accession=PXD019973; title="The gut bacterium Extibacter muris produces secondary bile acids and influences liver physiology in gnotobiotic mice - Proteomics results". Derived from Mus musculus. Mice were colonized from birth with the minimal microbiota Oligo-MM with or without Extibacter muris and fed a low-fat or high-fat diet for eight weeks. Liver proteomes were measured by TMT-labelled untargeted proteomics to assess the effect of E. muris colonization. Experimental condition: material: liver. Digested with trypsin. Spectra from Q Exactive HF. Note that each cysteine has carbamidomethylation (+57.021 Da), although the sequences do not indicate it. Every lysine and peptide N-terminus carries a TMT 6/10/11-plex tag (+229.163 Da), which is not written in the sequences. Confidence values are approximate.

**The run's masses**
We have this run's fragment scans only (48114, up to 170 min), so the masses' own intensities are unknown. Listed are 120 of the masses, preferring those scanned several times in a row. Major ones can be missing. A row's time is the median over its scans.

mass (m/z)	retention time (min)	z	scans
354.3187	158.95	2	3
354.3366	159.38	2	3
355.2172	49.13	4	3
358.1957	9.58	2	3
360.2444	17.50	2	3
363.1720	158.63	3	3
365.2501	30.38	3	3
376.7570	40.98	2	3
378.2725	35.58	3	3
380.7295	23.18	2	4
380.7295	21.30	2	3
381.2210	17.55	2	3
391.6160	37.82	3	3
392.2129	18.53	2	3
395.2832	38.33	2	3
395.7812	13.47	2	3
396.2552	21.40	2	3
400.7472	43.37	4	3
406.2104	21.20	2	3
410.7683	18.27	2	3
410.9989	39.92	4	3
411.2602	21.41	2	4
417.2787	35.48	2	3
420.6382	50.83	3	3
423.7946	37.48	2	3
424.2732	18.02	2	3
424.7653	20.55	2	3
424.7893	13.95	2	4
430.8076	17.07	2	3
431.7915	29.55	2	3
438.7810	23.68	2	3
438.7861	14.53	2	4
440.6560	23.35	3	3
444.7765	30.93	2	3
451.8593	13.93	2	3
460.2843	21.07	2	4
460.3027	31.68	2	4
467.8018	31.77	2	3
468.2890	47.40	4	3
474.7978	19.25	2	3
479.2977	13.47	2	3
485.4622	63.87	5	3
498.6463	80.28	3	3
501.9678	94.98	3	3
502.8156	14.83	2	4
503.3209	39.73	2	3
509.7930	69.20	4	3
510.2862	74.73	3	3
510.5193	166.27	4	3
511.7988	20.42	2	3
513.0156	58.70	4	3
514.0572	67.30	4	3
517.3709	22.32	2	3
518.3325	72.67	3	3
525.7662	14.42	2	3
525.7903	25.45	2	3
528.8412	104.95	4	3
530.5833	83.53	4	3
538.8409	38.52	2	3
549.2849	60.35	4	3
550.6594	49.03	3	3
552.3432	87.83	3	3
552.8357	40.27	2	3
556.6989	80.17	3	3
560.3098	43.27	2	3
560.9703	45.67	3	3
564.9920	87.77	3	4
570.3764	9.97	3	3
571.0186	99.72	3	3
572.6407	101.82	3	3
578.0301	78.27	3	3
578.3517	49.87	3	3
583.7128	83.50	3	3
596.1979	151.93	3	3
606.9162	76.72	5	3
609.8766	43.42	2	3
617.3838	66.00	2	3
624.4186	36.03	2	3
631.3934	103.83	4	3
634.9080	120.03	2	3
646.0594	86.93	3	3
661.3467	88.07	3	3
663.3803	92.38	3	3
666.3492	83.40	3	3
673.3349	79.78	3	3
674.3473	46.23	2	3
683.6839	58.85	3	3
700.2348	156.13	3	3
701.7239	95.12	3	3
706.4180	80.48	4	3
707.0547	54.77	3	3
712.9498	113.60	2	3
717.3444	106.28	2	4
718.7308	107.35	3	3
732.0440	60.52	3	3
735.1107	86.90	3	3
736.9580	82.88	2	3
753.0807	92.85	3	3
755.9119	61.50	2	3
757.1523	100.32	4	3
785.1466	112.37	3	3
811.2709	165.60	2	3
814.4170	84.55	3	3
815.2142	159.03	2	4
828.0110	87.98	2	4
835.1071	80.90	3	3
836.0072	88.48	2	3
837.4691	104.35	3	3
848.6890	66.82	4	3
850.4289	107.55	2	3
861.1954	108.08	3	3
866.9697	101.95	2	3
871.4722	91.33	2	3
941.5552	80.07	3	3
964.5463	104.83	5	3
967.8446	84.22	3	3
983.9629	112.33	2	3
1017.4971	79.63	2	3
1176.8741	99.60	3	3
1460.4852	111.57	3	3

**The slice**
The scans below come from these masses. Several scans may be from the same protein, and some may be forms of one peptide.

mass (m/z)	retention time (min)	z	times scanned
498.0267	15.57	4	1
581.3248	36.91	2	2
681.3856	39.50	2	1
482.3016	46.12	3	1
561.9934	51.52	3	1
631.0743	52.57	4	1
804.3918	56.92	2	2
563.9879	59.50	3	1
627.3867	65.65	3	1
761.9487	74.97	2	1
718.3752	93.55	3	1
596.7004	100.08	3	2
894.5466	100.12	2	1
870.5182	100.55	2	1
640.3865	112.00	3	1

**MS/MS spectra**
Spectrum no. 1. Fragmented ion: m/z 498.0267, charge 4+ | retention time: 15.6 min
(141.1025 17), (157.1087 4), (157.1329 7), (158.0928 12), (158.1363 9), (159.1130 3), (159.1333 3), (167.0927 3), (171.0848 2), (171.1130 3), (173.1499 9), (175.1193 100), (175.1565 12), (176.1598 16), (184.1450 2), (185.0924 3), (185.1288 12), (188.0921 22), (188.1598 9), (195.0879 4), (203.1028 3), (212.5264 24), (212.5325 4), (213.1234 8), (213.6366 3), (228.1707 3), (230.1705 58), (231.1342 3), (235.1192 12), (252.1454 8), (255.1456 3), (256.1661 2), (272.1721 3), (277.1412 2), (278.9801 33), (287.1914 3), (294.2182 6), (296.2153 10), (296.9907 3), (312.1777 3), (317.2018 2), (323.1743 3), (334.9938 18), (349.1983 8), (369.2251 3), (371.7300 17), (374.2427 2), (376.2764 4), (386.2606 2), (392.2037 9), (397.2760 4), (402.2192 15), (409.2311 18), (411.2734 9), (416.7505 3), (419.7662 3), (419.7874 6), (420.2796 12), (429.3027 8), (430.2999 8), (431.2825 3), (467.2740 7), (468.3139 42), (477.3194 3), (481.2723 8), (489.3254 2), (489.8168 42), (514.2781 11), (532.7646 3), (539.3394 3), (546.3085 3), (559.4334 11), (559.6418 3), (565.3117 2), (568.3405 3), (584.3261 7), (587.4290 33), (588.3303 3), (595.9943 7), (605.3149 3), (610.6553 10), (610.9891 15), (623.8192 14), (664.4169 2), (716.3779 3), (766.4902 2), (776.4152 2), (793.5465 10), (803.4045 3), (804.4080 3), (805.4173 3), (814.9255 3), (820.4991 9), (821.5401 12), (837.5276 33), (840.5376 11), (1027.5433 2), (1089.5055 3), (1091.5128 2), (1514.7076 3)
Interpreted peaks: none made
Sequence: unknown

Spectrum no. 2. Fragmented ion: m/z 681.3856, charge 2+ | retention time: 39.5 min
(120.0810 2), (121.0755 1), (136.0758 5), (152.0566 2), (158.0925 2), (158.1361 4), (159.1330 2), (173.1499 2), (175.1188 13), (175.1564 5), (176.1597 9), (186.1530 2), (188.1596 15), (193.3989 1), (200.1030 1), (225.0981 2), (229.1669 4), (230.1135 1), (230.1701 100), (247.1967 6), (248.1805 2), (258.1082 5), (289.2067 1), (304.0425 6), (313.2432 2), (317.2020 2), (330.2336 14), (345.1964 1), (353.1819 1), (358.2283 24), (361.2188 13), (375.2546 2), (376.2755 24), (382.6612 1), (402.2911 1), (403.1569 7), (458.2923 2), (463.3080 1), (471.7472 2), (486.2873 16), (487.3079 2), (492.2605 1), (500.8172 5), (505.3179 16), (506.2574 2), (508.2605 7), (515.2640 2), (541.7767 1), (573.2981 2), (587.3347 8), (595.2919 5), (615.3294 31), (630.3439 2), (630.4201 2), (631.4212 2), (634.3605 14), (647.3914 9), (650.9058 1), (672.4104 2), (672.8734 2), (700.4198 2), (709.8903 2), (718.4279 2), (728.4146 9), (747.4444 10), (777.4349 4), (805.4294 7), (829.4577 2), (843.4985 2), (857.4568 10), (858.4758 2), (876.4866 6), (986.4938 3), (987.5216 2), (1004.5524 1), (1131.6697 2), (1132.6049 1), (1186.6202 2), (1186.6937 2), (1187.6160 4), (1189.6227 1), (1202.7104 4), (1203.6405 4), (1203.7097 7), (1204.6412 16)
Interpreted peaks: 376.2755 (y(1)) | 505.3179 (y(2)) | 634.3605 (y(3)) | 747.4444 (y(4)) | 876.4866 (y(5)) | 1004.5524 (y(6)) | 358.2283 (b(1)) | 486.2873 (b(2)) | 615.3294 (b(3)) | 728.4146 (b(4)) | 857.4568 (b(5)) | 986.4938 (b(6)) | 487.3079 (y(2)-H2O) | 858.4758 (y(5)-H2O) | 987.5216 (y(6)-NH3) | 330.2336 (a(1)) | 458.2923 (a(2)) | 587.3347 (a(3)) | 700.4198 (a(4)) | 829.4577 (a(5)) | 672.8734 (p-NH3++) | 230.1701 (intact tag)
Sequence: QQEIEEK - 0.98
Source protein: Arginine and glutamate-rich protein 1 (Arglu1, Q3UL36) (or a close relative)

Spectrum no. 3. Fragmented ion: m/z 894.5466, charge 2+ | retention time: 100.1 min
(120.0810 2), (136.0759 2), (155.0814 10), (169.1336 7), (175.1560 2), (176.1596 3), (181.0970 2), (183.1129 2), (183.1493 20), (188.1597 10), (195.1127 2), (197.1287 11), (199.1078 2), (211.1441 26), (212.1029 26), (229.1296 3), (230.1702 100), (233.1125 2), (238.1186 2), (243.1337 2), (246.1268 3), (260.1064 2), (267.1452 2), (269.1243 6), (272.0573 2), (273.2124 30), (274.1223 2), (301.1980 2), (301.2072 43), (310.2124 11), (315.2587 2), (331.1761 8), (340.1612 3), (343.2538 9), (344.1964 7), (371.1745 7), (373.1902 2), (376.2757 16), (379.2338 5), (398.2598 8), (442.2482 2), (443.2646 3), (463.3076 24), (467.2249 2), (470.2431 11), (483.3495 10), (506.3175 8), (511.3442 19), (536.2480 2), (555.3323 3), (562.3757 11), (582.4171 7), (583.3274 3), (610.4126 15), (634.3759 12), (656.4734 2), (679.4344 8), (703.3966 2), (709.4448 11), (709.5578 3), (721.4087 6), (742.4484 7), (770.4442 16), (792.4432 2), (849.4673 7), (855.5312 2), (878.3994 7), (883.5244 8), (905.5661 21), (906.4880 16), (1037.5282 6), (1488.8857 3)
Interpreted peaks: 376.2757 (y(1)) | 463.3076 (y(2)) | 562.3757 (y(3)) | 709.4448 (y(4)) | 905.5661 (y(6)) | 301.2072 (b(1)) | 398.2598 (b(2)) | 511.3442 (b(3)) | 610.4126 (b(4)) | 770.4442 (b(5)) | 883.5244 (b(6)) | 273.2124 (a(1)) | 483.3495 (a(3)) | 582.4171 (a(4)) | 742.4484 (a(5)) | 855.5312 (a(6)) | 310.2124 (internal-PLV) | 344.1964 (internal-PVF) | 371.1745 (internal-CLP) | 373.1902 (internal-LVC) | 443.2646 (internal-PVFV) | 470.2431 (internal-PLVC) | 583.3274 (internal-PLVCL) | 120.0810 (imm F) | 230.1702 (intact tag)
Sequence: APLVCLPVFVSK - 0.99
Source protein: Ester hydrolase C11orf54 homolog (Q91V76)
Likely co-fragmented peptide: LYQSAGGMPGGMPGGFPGGGAPPSGGASSGPTIEEVD/4 at m/z 894.67, with 233.1125 (y(2)) | 506.3175 (b(2)) | 634.3759 (b(3)) | 721.4087 (b(4)) | 792.4432 (b(5)) | 849.4673 (b(6)) | 906.4880 (b(7)) | 1037.5282 (b(8))

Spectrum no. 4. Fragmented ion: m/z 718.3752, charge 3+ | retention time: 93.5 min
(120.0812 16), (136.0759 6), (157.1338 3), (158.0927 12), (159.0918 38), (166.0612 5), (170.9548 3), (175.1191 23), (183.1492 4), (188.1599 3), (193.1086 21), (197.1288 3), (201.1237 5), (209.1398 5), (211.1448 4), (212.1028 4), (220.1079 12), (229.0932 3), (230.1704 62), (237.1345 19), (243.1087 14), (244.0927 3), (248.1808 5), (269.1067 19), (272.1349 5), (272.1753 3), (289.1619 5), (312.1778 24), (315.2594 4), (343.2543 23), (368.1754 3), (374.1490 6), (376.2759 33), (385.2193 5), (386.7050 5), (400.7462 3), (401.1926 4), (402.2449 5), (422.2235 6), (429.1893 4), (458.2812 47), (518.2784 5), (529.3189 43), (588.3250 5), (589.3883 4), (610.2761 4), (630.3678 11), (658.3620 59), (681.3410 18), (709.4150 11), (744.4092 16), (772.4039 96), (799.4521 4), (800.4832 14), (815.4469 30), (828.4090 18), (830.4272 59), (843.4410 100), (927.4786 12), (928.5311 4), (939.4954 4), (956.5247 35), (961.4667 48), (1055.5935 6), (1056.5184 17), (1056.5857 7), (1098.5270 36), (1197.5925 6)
Interpreted peaks: 175.1191 (y(1)) | 289.1619 (y(3)) | 402.2449 (y(4)) | 588.3250 (y(5)) | 830.4272 (y(8)) | 961.4667 (y(9)) | 1098.5270 (y(10)) | 1197.5925 (y(11)) | 343.2543 (b(1)) | 458.2812 (b(2)) | 529.3189 (b(3)) | 658.3620 (b(4)) | 772.4039 (b(5)) | 843.4410 (b(6)) | 956.5247 (b(7)) | 1055.5935 (b(8)) | 158.0927 (y(1)-NH3) | 272.1349 (y(3)-NH3) | 385.2193 (y(4)-NH3) | 939.4954 (b(7)-NH3) | 315.2594 (a(1)) | 630.3678 (a(4)) | 744.4092 (a(5)) | 815.4469 (a(6)) | 928.5311 (a(7)) | 209.1398 (internal-VH-CO) | 237.1345 (internal-VH) | 243.1087 (internal-GGQ) | 244.0927 (internal-EN) | 269.1067 (internal-HM) | 368.1754 (internal-VHM) | 374.1490 (internal-MGGQ) | 429.1893 (internal-GGQW) | 159.0918 (imm W) | 230.1704 (intact tag)
Sequence: LDAENAIVHMGGQWLGGR - 0.99
Source protein: Nucleolysin TIAR (Tial1, P70318)

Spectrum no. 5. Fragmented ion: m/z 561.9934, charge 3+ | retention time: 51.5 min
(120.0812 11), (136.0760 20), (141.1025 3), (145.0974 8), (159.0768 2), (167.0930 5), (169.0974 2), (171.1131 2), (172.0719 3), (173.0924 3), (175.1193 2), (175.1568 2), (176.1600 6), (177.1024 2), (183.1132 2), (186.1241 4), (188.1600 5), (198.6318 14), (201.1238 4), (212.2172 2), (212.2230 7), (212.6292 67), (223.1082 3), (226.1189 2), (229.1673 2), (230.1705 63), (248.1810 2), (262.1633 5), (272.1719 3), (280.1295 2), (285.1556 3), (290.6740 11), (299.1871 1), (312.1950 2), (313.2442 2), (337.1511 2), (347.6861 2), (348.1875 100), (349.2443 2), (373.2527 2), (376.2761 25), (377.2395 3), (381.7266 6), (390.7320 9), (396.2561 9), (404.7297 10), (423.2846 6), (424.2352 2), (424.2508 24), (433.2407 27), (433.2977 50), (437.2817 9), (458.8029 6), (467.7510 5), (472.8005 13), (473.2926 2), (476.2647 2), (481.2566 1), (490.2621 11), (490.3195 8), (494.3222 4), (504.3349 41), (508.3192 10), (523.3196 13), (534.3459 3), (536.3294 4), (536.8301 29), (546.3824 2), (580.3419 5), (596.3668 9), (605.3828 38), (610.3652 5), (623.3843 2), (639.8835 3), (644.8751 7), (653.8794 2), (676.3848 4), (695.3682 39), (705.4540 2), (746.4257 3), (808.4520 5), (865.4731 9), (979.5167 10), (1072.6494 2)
Interpreted peaks: none made
Sequence: unassigned

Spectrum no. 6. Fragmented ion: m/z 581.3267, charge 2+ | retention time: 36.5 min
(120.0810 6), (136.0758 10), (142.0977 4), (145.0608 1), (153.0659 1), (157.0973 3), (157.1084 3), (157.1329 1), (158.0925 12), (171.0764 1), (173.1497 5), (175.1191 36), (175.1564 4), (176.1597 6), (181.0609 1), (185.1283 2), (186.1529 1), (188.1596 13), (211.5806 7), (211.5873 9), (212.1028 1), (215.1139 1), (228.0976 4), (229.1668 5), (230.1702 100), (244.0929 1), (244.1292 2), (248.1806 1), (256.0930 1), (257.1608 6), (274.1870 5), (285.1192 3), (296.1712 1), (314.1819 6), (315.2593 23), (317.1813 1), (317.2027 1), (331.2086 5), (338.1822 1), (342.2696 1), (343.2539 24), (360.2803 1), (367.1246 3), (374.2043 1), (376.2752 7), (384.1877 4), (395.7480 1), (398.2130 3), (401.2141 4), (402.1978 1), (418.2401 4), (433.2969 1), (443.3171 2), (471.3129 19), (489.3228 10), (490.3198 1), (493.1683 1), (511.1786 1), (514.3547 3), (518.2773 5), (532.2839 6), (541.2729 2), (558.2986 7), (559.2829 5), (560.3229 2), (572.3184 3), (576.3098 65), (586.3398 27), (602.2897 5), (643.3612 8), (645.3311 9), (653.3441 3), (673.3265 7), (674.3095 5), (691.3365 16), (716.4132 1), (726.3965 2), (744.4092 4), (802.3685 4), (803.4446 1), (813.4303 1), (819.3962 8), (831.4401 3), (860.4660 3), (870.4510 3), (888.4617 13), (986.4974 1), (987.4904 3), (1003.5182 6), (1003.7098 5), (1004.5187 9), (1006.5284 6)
Interpreted peaks: 175.1191 (y(1)) | 274.1870 (y(2)) | 331.2086 (y(3)) | 418.2401 (y(4)) | 576.3098 (y(6)) | 691.3365 (y(7)) | 819.3962 (y(8)) | 343.2539 (b(1)) | 471.3129 (b(2)) | 586.3398 (b(3)) | 643.3612 (b(4)) | 744.4092 (b(5)) | 831.4401 (b(6)) | 888.4617 (b(7)) | 157.1084 (y(1)-H2O) | 158.0925 (y(1)-NH3) | 257.1608 (y(2)-NH3) | 314.1819 (y(3)-NH3) | 401.2141 (y(4)-NH3) | 558.2986 (y(6)-H2O) | 559.2829 (y(6)-NH3) | 673.3265 (y(7)-H2O) | 674.3095 (y(7)-NH3) | 802.3685 (y(8)-NH3) | 726.3965 (b(5)-H2O) | 813.4303 (b(6)-H2O) | 870.4510 (b(7)-H2O) | 315.2593 (a(1)) | 443.3171 (a(2)) | 716.4132 (a(5)) | 803.4446 (a(6)) | 860.4660 (a(7)) | 572.3184 (p-H2O++) | 145.0608 (internal-SG) | 157.0973 (internal-GV) | 244.0929 (internal-QN(deam)) | 244.1292 (internal-SGV) | 230.1702 (intact tag)
Sequence: IQN(deam)GTSGVR - 0.99
Source protein: Heterogeneous nuclear ribonucleoprotein H2 (Hnrnph2, P70333)

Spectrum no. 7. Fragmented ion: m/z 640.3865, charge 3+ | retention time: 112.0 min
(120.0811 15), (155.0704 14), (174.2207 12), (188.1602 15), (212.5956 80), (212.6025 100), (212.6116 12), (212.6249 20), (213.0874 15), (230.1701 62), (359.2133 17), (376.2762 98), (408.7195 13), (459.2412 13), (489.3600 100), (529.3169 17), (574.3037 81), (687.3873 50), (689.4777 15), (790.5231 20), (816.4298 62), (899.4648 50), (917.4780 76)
Interpreted peaks: 376.2762 (y(1)) | 489.3600 (y(2)) | 689.4777 (y(4)) | 790.5231 (y(5)) | 359.2133 (b(1)) | 574.3037 (b(3)) | 687.3873 (b(4)) | 816.4298 (b(5)) | 917.4780 (b(6)) | 899.4648 (b(6)-H2O) | 230.1701 (intact tag)
Sequence: ESQIETLVTSLLK - 0.99
Source protein: Melanoma inhibitory activity protein 2 (Mia2, Q91ZV0)

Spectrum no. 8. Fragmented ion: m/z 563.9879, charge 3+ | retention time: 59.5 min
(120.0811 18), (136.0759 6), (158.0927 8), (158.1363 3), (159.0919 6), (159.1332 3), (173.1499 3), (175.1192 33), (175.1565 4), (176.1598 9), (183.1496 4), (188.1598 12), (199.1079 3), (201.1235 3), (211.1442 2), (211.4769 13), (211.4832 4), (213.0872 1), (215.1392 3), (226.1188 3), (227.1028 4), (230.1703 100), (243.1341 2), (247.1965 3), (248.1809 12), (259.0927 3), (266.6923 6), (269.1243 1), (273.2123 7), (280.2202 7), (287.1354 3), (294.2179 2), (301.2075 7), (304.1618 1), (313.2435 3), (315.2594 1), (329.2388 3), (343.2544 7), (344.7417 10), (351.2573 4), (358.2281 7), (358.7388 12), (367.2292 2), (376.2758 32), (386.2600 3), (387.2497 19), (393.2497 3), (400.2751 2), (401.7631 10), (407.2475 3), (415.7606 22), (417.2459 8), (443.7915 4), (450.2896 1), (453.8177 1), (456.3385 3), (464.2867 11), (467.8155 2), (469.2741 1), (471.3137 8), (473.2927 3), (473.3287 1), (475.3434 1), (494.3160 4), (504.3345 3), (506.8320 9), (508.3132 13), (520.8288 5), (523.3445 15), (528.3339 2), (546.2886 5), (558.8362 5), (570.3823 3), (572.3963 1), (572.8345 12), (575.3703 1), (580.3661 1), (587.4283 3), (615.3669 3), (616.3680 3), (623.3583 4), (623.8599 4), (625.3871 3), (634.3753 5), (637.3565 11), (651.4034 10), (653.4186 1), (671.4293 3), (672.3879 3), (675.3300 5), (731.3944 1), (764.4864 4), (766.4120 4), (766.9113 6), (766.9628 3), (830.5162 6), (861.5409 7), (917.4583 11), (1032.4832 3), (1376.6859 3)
Interpreted peaks: 175.1192 (y(1)) | 304.1618 (y(2)) | 417.2459 (y(3)) | 546.2886 (y(4)) | 675.3300 (y(5)) | 917.4583 (y(7)) | 1032.4832 (y(8)) | 301.2075 (b(1)) | 387.2497 (b(3)++) | 443.7915 (b(4)++) | 508.3132 (b(5)++) | 572.8345 (b(6)++) | 637.3565 (b(7)++) | 158.0927 (y(1)-NH3) | 287.1354 (y(2)-NH3) | 273.2123 (a(1)) | 230.1703 (intact tag)
Sequence: AKDLEEELER - 0.99
Source protein: Melanoma inhibitory activity protein 2 (Mia2, Q91ZV0)

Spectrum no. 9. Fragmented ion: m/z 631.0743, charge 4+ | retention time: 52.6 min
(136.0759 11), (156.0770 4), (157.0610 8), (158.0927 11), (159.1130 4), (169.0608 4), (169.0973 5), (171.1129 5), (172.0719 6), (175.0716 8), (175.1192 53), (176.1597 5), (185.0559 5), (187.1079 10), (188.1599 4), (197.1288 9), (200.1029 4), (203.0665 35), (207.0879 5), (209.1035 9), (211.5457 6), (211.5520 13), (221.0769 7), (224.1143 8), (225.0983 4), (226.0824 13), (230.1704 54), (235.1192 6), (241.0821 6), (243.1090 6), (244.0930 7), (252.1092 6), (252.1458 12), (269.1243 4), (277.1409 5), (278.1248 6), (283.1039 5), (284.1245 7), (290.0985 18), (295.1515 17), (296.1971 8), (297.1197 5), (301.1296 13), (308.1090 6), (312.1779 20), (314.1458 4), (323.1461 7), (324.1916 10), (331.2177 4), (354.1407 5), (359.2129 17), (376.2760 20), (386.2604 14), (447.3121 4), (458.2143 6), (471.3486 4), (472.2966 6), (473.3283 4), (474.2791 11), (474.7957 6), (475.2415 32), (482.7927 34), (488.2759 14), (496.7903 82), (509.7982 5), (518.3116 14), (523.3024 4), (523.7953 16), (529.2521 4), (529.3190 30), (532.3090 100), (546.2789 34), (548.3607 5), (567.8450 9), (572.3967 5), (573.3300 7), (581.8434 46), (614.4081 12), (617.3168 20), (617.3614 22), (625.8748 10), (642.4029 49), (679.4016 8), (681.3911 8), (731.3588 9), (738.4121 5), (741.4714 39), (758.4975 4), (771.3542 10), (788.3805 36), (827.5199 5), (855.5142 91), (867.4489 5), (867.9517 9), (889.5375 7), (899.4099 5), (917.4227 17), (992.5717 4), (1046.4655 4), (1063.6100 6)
Interpreted peaks: 175.1192 (y(1)) | 312.1779 (y(2)) | 475.2415 (y(3)) | 546.2789 (y(4)) | 617.3168 (y(5)) | 731.3588 (y(6)) | 788.3805 (y(7)) | 917.4227 (y(8)) | 1046.4655 (y(9)) | 359.2129 (b(1)) | 472.2966 (b(2)) | 529.3190 (b(3)) | 642.4029 (b(4)) | 741.4714 (b(5)) | 855.5142 (b(6)) | 992.5717 (b(7)) | 496.7903 (b(7)++) | 1063.6100 (b(8)) | 532.3090 (b(8)++) | 581.8434 (b(9)++) | 617.3614 (b(10)++) | 681.3911 (b(11)++) | 738.4121 (b(12)++) | 867.4489 (b(14)++) | 158.0927 (y(1)-NH3) | 295.1515 (y(2)-NH3) | 458.2143 (y(3)-NH3) | 529.2521 (y(4)-NH3) | 771.3542 (y(7)-NH3) | 899.4099 (y(8)-H2O) | 488.2759 (b(7)-NH3++) | 523.3024 (b(8)-H2O++) | 523.7953 (b(8)-NH3++) | 573.3300 (b(9)-NH3++) | 331.2177 (a(1)) | 614.4081 (a(4)) | 827.5199 (a(6)) | 171.1129 (internal-LG) | 172.0719 (internal-GN) | 200.1029 (internal-AQ) | 209.1035 (internal-HA) | 224.1143 (internal-NH-CO) | 226.0824 (internal-NE-H2O) | 243.1090 (internal-QN) | 244.0930 (internal-NE) | 252.1092 (internal-NH) | 301.1296 (internal-YH) | 314.1458 (internal-AQN) | 323.1461 (internal-NHA) | 136.0759 (imm Y) | 230.1704 (intact tag) | 867.9517 (b(14)++ isotope)
Sequence: ELGLVNHAVAQNEEGNAAYHR - 0.99
Source protein: Enoyl-CoA hydratase domain-containing protein 2, mitochondrial (Echdc2, Q3TLP5)

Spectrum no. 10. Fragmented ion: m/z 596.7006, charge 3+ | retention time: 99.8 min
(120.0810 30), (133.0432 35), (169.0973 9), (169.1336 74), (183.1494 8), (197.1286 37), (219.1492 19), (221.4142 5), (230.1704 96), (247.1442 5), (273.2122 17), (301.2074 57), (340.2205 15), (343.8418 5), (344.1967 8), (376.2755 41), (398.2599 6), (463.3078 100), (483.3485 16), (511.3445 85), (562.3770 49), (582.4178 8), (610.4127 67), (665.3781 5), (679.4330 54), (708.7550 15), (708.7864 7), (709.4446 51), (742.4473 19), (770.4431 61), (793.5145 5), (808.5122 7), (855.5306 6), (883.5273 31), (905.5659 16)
The same neutral mass as scan 3, in a different charge state and at about the same time. Shared peaks include scan 3's b(4), b(5), b(6), y(1), y(2), y(3), y(4) and y(6).
Interpreted peaks: 376.2755 (y(1)) | 463.3078 (y(2)) | 562.3770 (y(3)) | 709.4446 (y(4)) | 808.5122 (y(5)) | 905.5659 (y(6)) | 301.2074 (b(1)) | 398.2599 (b(2)) | 511.3445 (b(3)) | 610.4127 (b(4)) | 770.4431 (b(5)) | 883.5273 (b(6)) | 273.2122 (a(1)) | 483.3485 (a(3)) | 582.4178 (a(4)) | 742.4473 (a(5)) | 855.5306 (a(6)) | 169.1336 (internal-PV-CO) | 197.1286 (internal-PV) | 219.1492 (internal-VF-CO) | 247.1442 (internal-VF) | 344.1967 (internal-PVF) | 120.0810 (imm F) | 133.0432 (imm C(cam)) | 230.1704 (intact tag)
Sequence: APLVCLPVFVSK - 0.99
Source protein: Ester hydrolase C11orf54 homolog (Q91V76)

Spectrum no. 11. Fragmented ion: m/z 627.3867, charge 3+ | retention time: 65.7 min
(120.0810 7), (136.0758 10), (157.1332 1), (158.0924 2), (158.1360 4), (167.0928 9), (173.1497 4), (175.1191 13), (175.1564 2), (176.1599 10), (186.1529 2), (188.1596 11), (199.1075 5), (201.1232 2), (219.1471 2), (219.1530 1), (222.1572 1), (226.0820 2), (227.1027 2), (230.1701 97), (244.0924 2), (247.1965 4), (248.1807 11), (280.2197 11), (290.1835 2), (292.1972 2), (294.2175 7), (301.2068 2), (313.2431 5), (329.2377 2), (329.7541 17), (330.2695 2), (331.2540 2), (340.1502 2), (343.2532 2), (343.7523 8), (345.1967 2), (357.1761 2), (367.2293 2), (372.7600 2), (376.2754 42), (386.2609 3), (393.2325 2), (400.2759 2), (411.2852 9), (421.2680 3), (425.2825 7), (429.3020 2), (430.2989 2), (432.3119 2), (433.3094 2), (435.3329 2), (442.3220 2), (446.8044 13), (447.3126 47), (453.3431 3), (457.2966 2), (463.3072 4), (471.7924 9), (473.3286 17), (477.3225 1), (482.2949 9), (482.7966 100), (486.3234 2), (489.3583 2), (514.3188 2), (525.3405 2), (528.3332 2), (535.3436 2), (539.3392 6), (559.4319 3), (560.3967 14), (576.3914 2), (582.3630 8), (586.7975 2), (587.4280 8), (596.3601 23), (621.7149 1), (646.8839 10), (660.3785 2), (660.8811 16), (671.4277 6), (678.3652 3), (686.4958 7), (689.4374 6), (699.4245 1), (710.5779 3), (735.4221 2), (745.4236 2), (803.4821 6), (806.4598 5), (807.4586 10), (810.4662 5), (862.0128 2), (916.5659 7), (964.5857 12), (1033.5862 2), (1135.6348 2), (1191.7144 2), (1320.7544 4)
Interpreted peaks: 376.2754 (y(1)) | 447.3126 (y(2)) | 560.3967 (y(3)) | 689.4374 (y(4)) | 803.4821 (y(5)) | 916.5659 (y(6)) | 587.4280 (b(1)) | 294.2175 (b(1)++) | 686.4958 (b(2)) | 343.7523 (b(2)++) | 425.2825 (b(3)++) | 964.5857 (b(4)) | 482.7966 (b(4)++) | 539.3392 (b(5)++) | 1191.7144 (b(6)) | 596.3601 (b(6)++) | 1320.7544 (b(7)) | 660.8811 (b(7)++) | 429.3020 (y(2)-H2O) | 671.4277 (y(4)-H2O) | 559.4319 (a(1)) | 621.7149 (p-NH3+++) | 226.0820 (internal-NE-H2O) | 244.0924 (internal-NE) | 357.1761 (internal-LNE) | 136.0758 (imm Y) | 230.1701 (intact tag)
Sequence: KVYDLNEIAK - 0.99
Source protein: Ester hydrolase C11orf54 homolog (Q91V76)

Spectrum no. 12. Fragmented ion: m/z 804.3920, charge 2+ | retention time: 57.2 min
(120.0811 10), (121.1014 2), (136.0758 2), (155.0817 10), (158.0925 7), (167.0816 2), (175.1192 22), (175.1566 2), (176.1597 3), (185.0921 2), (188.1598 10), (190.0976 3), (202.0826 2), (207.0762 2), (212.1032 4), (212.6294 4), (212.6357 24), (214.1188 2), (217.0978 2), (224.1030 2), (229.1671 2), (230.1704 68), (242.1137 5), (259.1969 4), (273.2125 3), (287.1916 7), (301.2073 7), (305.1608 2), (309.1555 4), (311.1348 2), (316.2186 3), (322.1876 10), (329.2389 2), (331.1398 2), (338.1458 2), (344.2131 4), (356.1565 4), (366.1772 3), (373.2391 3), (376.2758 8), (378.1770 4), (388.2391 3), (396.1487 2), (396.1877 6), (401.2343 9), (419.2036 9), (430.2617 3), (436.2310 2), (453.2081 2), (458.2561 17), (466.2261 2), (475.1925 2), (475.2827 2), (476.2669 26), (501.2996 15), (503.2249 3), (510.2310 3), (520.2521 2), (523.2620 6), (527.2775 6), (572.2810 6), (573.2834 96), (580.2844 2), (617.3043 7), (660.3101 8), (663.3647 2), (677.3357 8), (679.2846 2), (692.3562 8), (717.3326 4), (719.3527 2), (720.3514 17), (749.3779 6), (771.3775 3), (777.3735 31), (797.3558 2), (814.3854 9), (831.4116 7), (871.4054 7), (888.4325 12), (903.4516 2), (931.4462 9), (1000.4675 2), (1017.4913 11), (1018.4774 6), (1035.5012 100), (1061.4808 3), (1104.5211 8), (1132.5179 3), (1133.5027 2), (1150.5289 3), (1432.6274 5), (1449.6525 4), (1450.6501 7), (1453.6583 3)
Interpreted peaks: 175.1192 (y(1)) | 322.1876 (y(2)) | 436.2310 (y(3)) | 523.2620 (y(4)) | 580.2844 (y(5)) | 677.3357 (y(6)) | 831.4116 (y(8)) | 888.4325 (y(9)) | 1035.5012 (y(10)) | 1150.5289 (y(11)) | 287.1916 (b(1)) | 344.2131 (b(2)) | 401.2343 (b(3)) | 458.2561 (b(4)) | 573.2834 (b(5)) | 720.3514 (b(6)) | 777.3735 (b(7)) | 931.4462 (b(9)) | 158.0925 (y(1)-NH3) | 305.1608 (y(2)-NH3) | 419.2036 (y(3)-NH3) | 660.3101 (y(6)-NH3) | 717.3326 (y(7)-NH3) | 814.3854 (y(8)-NH3) | 871.4054 (y(9)-NH3) | 1017.4913 (y(10)-H2O) | 1018.4774 (y(10)-NH3) | 1132.5179 (y(11)-H2O) | 1133.5027 (y(11)-NH3) | 259.1969 (a(1)) | 316.2186 (a(2)) | 373.2391 (a(3)) | 430.2617 (a(4)) | 692.3562 (a(6)) | 749.3779 (a(7)) | 903.4516 (a(9)) | 155.0817 (internal-GP) | 202.0826 (internal-SN) | 212.1032 (internal-GPG) | 224.1030 (internal-PGS-H2O) | 242.1137 (internal-PGS) | 309.1555 (internal-GPGP) | 356.1565 (internal-PGSN) | 396.1877 (internal-PGPGS) | 503.2249 (internal-PGSNF) | 510.2310 (internal-PGPGSN) | 120.0811 (imm F) | 230.1704 (intact tag)
Sequence: GGGGN(deam)FGPGPGSNFR - 0.99
Source protein: Heterogeneous nuclear ribonucleoproteins A2/B1 (Hnrnpa2b1, O88569)

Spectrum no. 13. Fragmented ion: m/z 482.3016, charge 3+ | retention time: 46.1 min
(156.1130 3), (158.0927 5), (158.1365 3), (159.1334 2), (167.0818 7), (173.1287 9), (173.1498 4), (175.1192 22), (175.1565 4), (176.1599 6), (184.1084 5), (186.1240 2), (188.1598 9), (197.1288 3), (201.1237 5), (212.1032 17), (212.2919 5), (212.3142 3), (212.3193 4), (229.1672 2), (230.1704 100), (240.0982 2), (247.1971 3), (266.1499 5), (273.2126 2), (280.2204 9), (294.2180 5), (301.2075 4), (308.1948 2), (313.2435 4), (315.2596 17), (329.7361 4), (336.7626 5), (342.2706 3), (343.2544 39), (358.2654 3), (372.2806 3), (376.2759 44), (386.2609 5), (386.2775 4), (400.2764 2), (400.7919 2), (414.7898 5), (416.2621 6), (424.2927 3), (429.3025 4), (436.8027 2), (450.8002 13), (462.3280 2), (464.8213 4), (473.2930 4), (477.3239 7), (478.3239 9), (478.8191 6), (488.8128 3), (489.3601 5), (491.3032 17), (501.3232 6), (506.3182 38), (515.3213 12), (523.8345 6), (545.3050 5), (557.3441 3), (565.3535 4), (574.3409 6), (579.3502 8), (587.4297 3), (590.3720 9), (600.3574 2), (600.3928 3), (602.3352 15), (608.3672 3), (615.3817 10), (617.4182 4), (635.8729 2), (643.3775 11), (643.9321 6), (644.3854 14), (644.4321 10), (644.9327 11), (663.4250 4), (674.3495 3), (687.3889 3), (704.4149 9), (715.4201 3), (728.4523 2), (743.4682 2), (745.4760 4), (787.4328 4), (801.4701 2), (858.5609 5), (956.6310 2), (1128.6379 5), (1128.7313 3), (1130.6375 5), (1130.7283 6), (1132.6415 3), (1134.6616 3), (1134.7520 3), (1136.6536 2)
Interpreted peaks: 175.1192 (y(1)) | 416.2621 (y(3)) | 545.3050 (y(4)) | 674.3495 (y(5)) | 787.4328 (y(6)) | 301.2075 (b(1)) | 329.7361 (b(2)++) | 386.2775 (b(3)++) | 450.8002 (b(4)++) | 515.3213 (b(5)++) | 579.3502 (b(6)++) | 158.0927 (y(1)-NH3) | 506.3182 (b(5)-H2O++) | 273.2126 (a(1)) | 230.1704 (intact tag)
Sequence: AKLEEQLR - 0.90
Source protein: GrpE protein homolog 1, mitochondrial (Grpel1, Q99LP6)

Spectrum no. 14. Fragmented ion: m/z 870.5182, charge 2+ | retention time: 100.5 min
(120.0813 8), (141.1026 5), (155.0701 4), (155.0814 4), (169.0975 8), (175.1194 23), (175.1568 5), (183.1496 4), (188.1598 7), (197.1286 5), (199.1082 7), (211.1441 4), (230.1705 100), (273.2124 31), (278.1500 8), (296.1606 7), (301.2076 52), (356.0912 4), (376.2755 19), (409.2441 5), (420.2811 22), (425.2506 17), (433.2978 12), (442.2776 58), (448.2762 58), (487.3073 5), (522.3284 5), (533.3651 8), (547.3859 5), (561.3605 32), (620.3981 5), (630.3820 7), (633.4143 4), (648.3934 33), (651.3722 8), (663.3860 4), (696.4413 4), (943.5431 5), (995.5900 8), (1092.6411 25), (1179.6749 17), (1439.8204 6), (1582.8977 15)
Interpreted peaks: 175.1194 (y(1)) | 442.2776 (y(4)) | 995.5900 (y(9)) | 1092.6411 (y(10)) | 1179.6749 (y(11)) | 1439.8204 (y(13)) | 301.2076 (b(1)) | 448.2762 (b(2)) | 561.3605 (b(3)) | 648.3934 (b(4)) | 943.5431 (b(7)) | 425.2506 (y(4)-NH3) | 630.3820 (b(4)-H2O) | 273.2124 (a(1)) | 420.2811 (a(2)) | 533.3651 (a(3)) | 620.3981 (a(4)) | 155.0814 (internal-GP) | 183.1496 (internal-PL-CO) | 199.1082 (internal-PT) | 211.1441 (internal-PL) | 278.1500 (internal-PPT-H2O) | 296.1606 (internal-PPT) | 409.2441 (internal-PPTL) | 522.3284 (internal-PPTLL) | 651.3722 (internal-PPTLLE) | 120.0813 (imm F) | 230.1705 (intact tag)
Sequence: AFLSPPTLLEGPLR - 0.99
Source protein: Melanoma inhibitory activity protein 2 (Mia2, Q91ZV0)

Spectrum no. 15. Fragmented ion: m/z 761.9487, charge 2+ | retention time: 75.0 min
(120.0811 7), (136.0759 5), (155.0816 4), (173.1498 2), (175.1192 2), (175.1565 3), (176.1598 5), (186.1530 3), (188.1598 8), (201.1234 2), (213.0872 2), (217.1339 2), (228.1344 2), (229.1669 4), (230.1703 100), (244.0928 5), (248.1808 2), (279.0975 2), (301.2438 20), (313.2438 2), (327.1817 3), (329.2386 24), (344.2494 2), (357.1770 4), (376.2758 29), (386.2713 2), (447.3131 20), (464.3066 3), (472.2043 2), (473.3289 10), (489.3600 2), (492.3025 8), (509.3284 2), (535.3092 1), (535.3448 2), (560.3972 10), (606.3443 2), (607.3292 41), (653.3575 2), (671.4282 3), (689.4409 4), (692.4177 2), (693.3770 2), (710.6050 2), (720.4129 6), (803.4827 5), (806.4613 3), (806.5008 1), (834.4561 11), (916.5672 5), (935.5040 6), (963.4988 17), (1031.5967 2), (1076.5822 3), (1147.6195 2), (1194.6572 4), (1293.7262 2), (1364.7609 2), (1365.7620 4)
Compared with scan 11, the neutral mass is about 357.26 Da lighter. Recurring here: scan 11's y(1), y(2), y(3), y(4), y(5) and y(6). Moved by the same mass: that scan's b(2) to 329.2386 (b(1) here), b(4) to 607.3292 (b(3) here), b(6) to 834.4561 (b(5) here), b(7) to 963.4988 (b(6) here).
Interpreted peaks: 376.2758 (y(1)) | 447.3131 (y(2)) | 560.3972 (y(3)) | 689.4409 (y(4)) | 803.4827 (y(5)) | 916.5672 (y(6)) | 1031.5967 (y(7)) | 1194.6572 (y(8)) | 329.2386 (b(1)) | 492.3025 (b(2)) | 607.3292 (b(3)) | 720.4129 (b(4)) | 834.4561 (b(5)) | 963.4988 (b(6)) | 1076.5822 (b(7)) | 1147.6195 (b(8)) | 671.4282 (y(4)-H2O) | 301.2438 (a(1)) | 464.3066 (a(2)) | 692.4177 (a(4)) | 806.4613 (a(5)) | 935.5040 (a(6)) | 228.1344 (internal-LN) | 244.0928 (internal-NE) | 279.0975 (internal-YD) | 357.1770 (internal-LNE) | 472.2043 (internal-DLNE) | 136.0759 (imm Y) | 230.1703 (intact tag)
Sequence: VYDLNEIAK - 0.99
Source protein: Ester hydrolase C11orf54 homolog (Q91V76)

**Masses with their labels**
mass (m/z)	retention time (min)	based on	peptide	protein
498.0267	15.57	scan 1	unknown	-
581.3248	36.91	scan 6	IQN(deam)GTSGVR	Hnrnph2
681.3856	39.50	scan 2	QQEIEEK	Arglu1 (or a close relative)
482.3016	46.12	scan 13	AKLEEQLR	Grpel1
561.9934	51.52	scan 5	unknown	-
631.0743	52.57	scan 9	ELGLVNHAVAQNEEGNAAYHR	Echdc2
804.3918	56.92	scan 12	GGGGN(deam)FGPGPGSNFR	Hnrnpa2b1
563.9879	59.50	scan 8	AKDLEEELER	Mia2
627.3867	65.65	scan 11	KVYDLNEIAK	Ester hydrolase C11orf54 homolog (Q91V76)
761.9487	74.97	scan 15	VYDLNEIAK	Ester hydrolase C11orf54 homolog (Q91V76)
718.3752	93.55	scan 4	LDAENAIVHMGGQWLGGR	Tial1
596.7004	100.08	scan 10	APLVCLPVFVSK	Ester hydrolase C11orf54 homolog (Q91V76)
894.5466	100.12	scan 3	APLVCLPVFVSK	Ester hydrolase C11orf54 homolog (Q91V76)
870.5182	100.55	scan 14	AFLSPPTLLEGPLR	Mia2
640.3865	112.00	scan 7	ESQIETLVTSLLK	Mia2

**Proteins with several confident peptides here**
- Scans 3, 10, 11 and 15: 3 peptides of Ester hydrolase C11orf54 homolog (Q91V76). These scans cover residues 76-85 and 245-256 of its 315 residues.
- Scans 7, 8 and 14: 3 peptides of Melanoma inhibitory activity protein 2 (Mia2, Q91ZV0). These scans cover residues 858-870, 1030-1039 and 1128-1141 of its 1396 residues.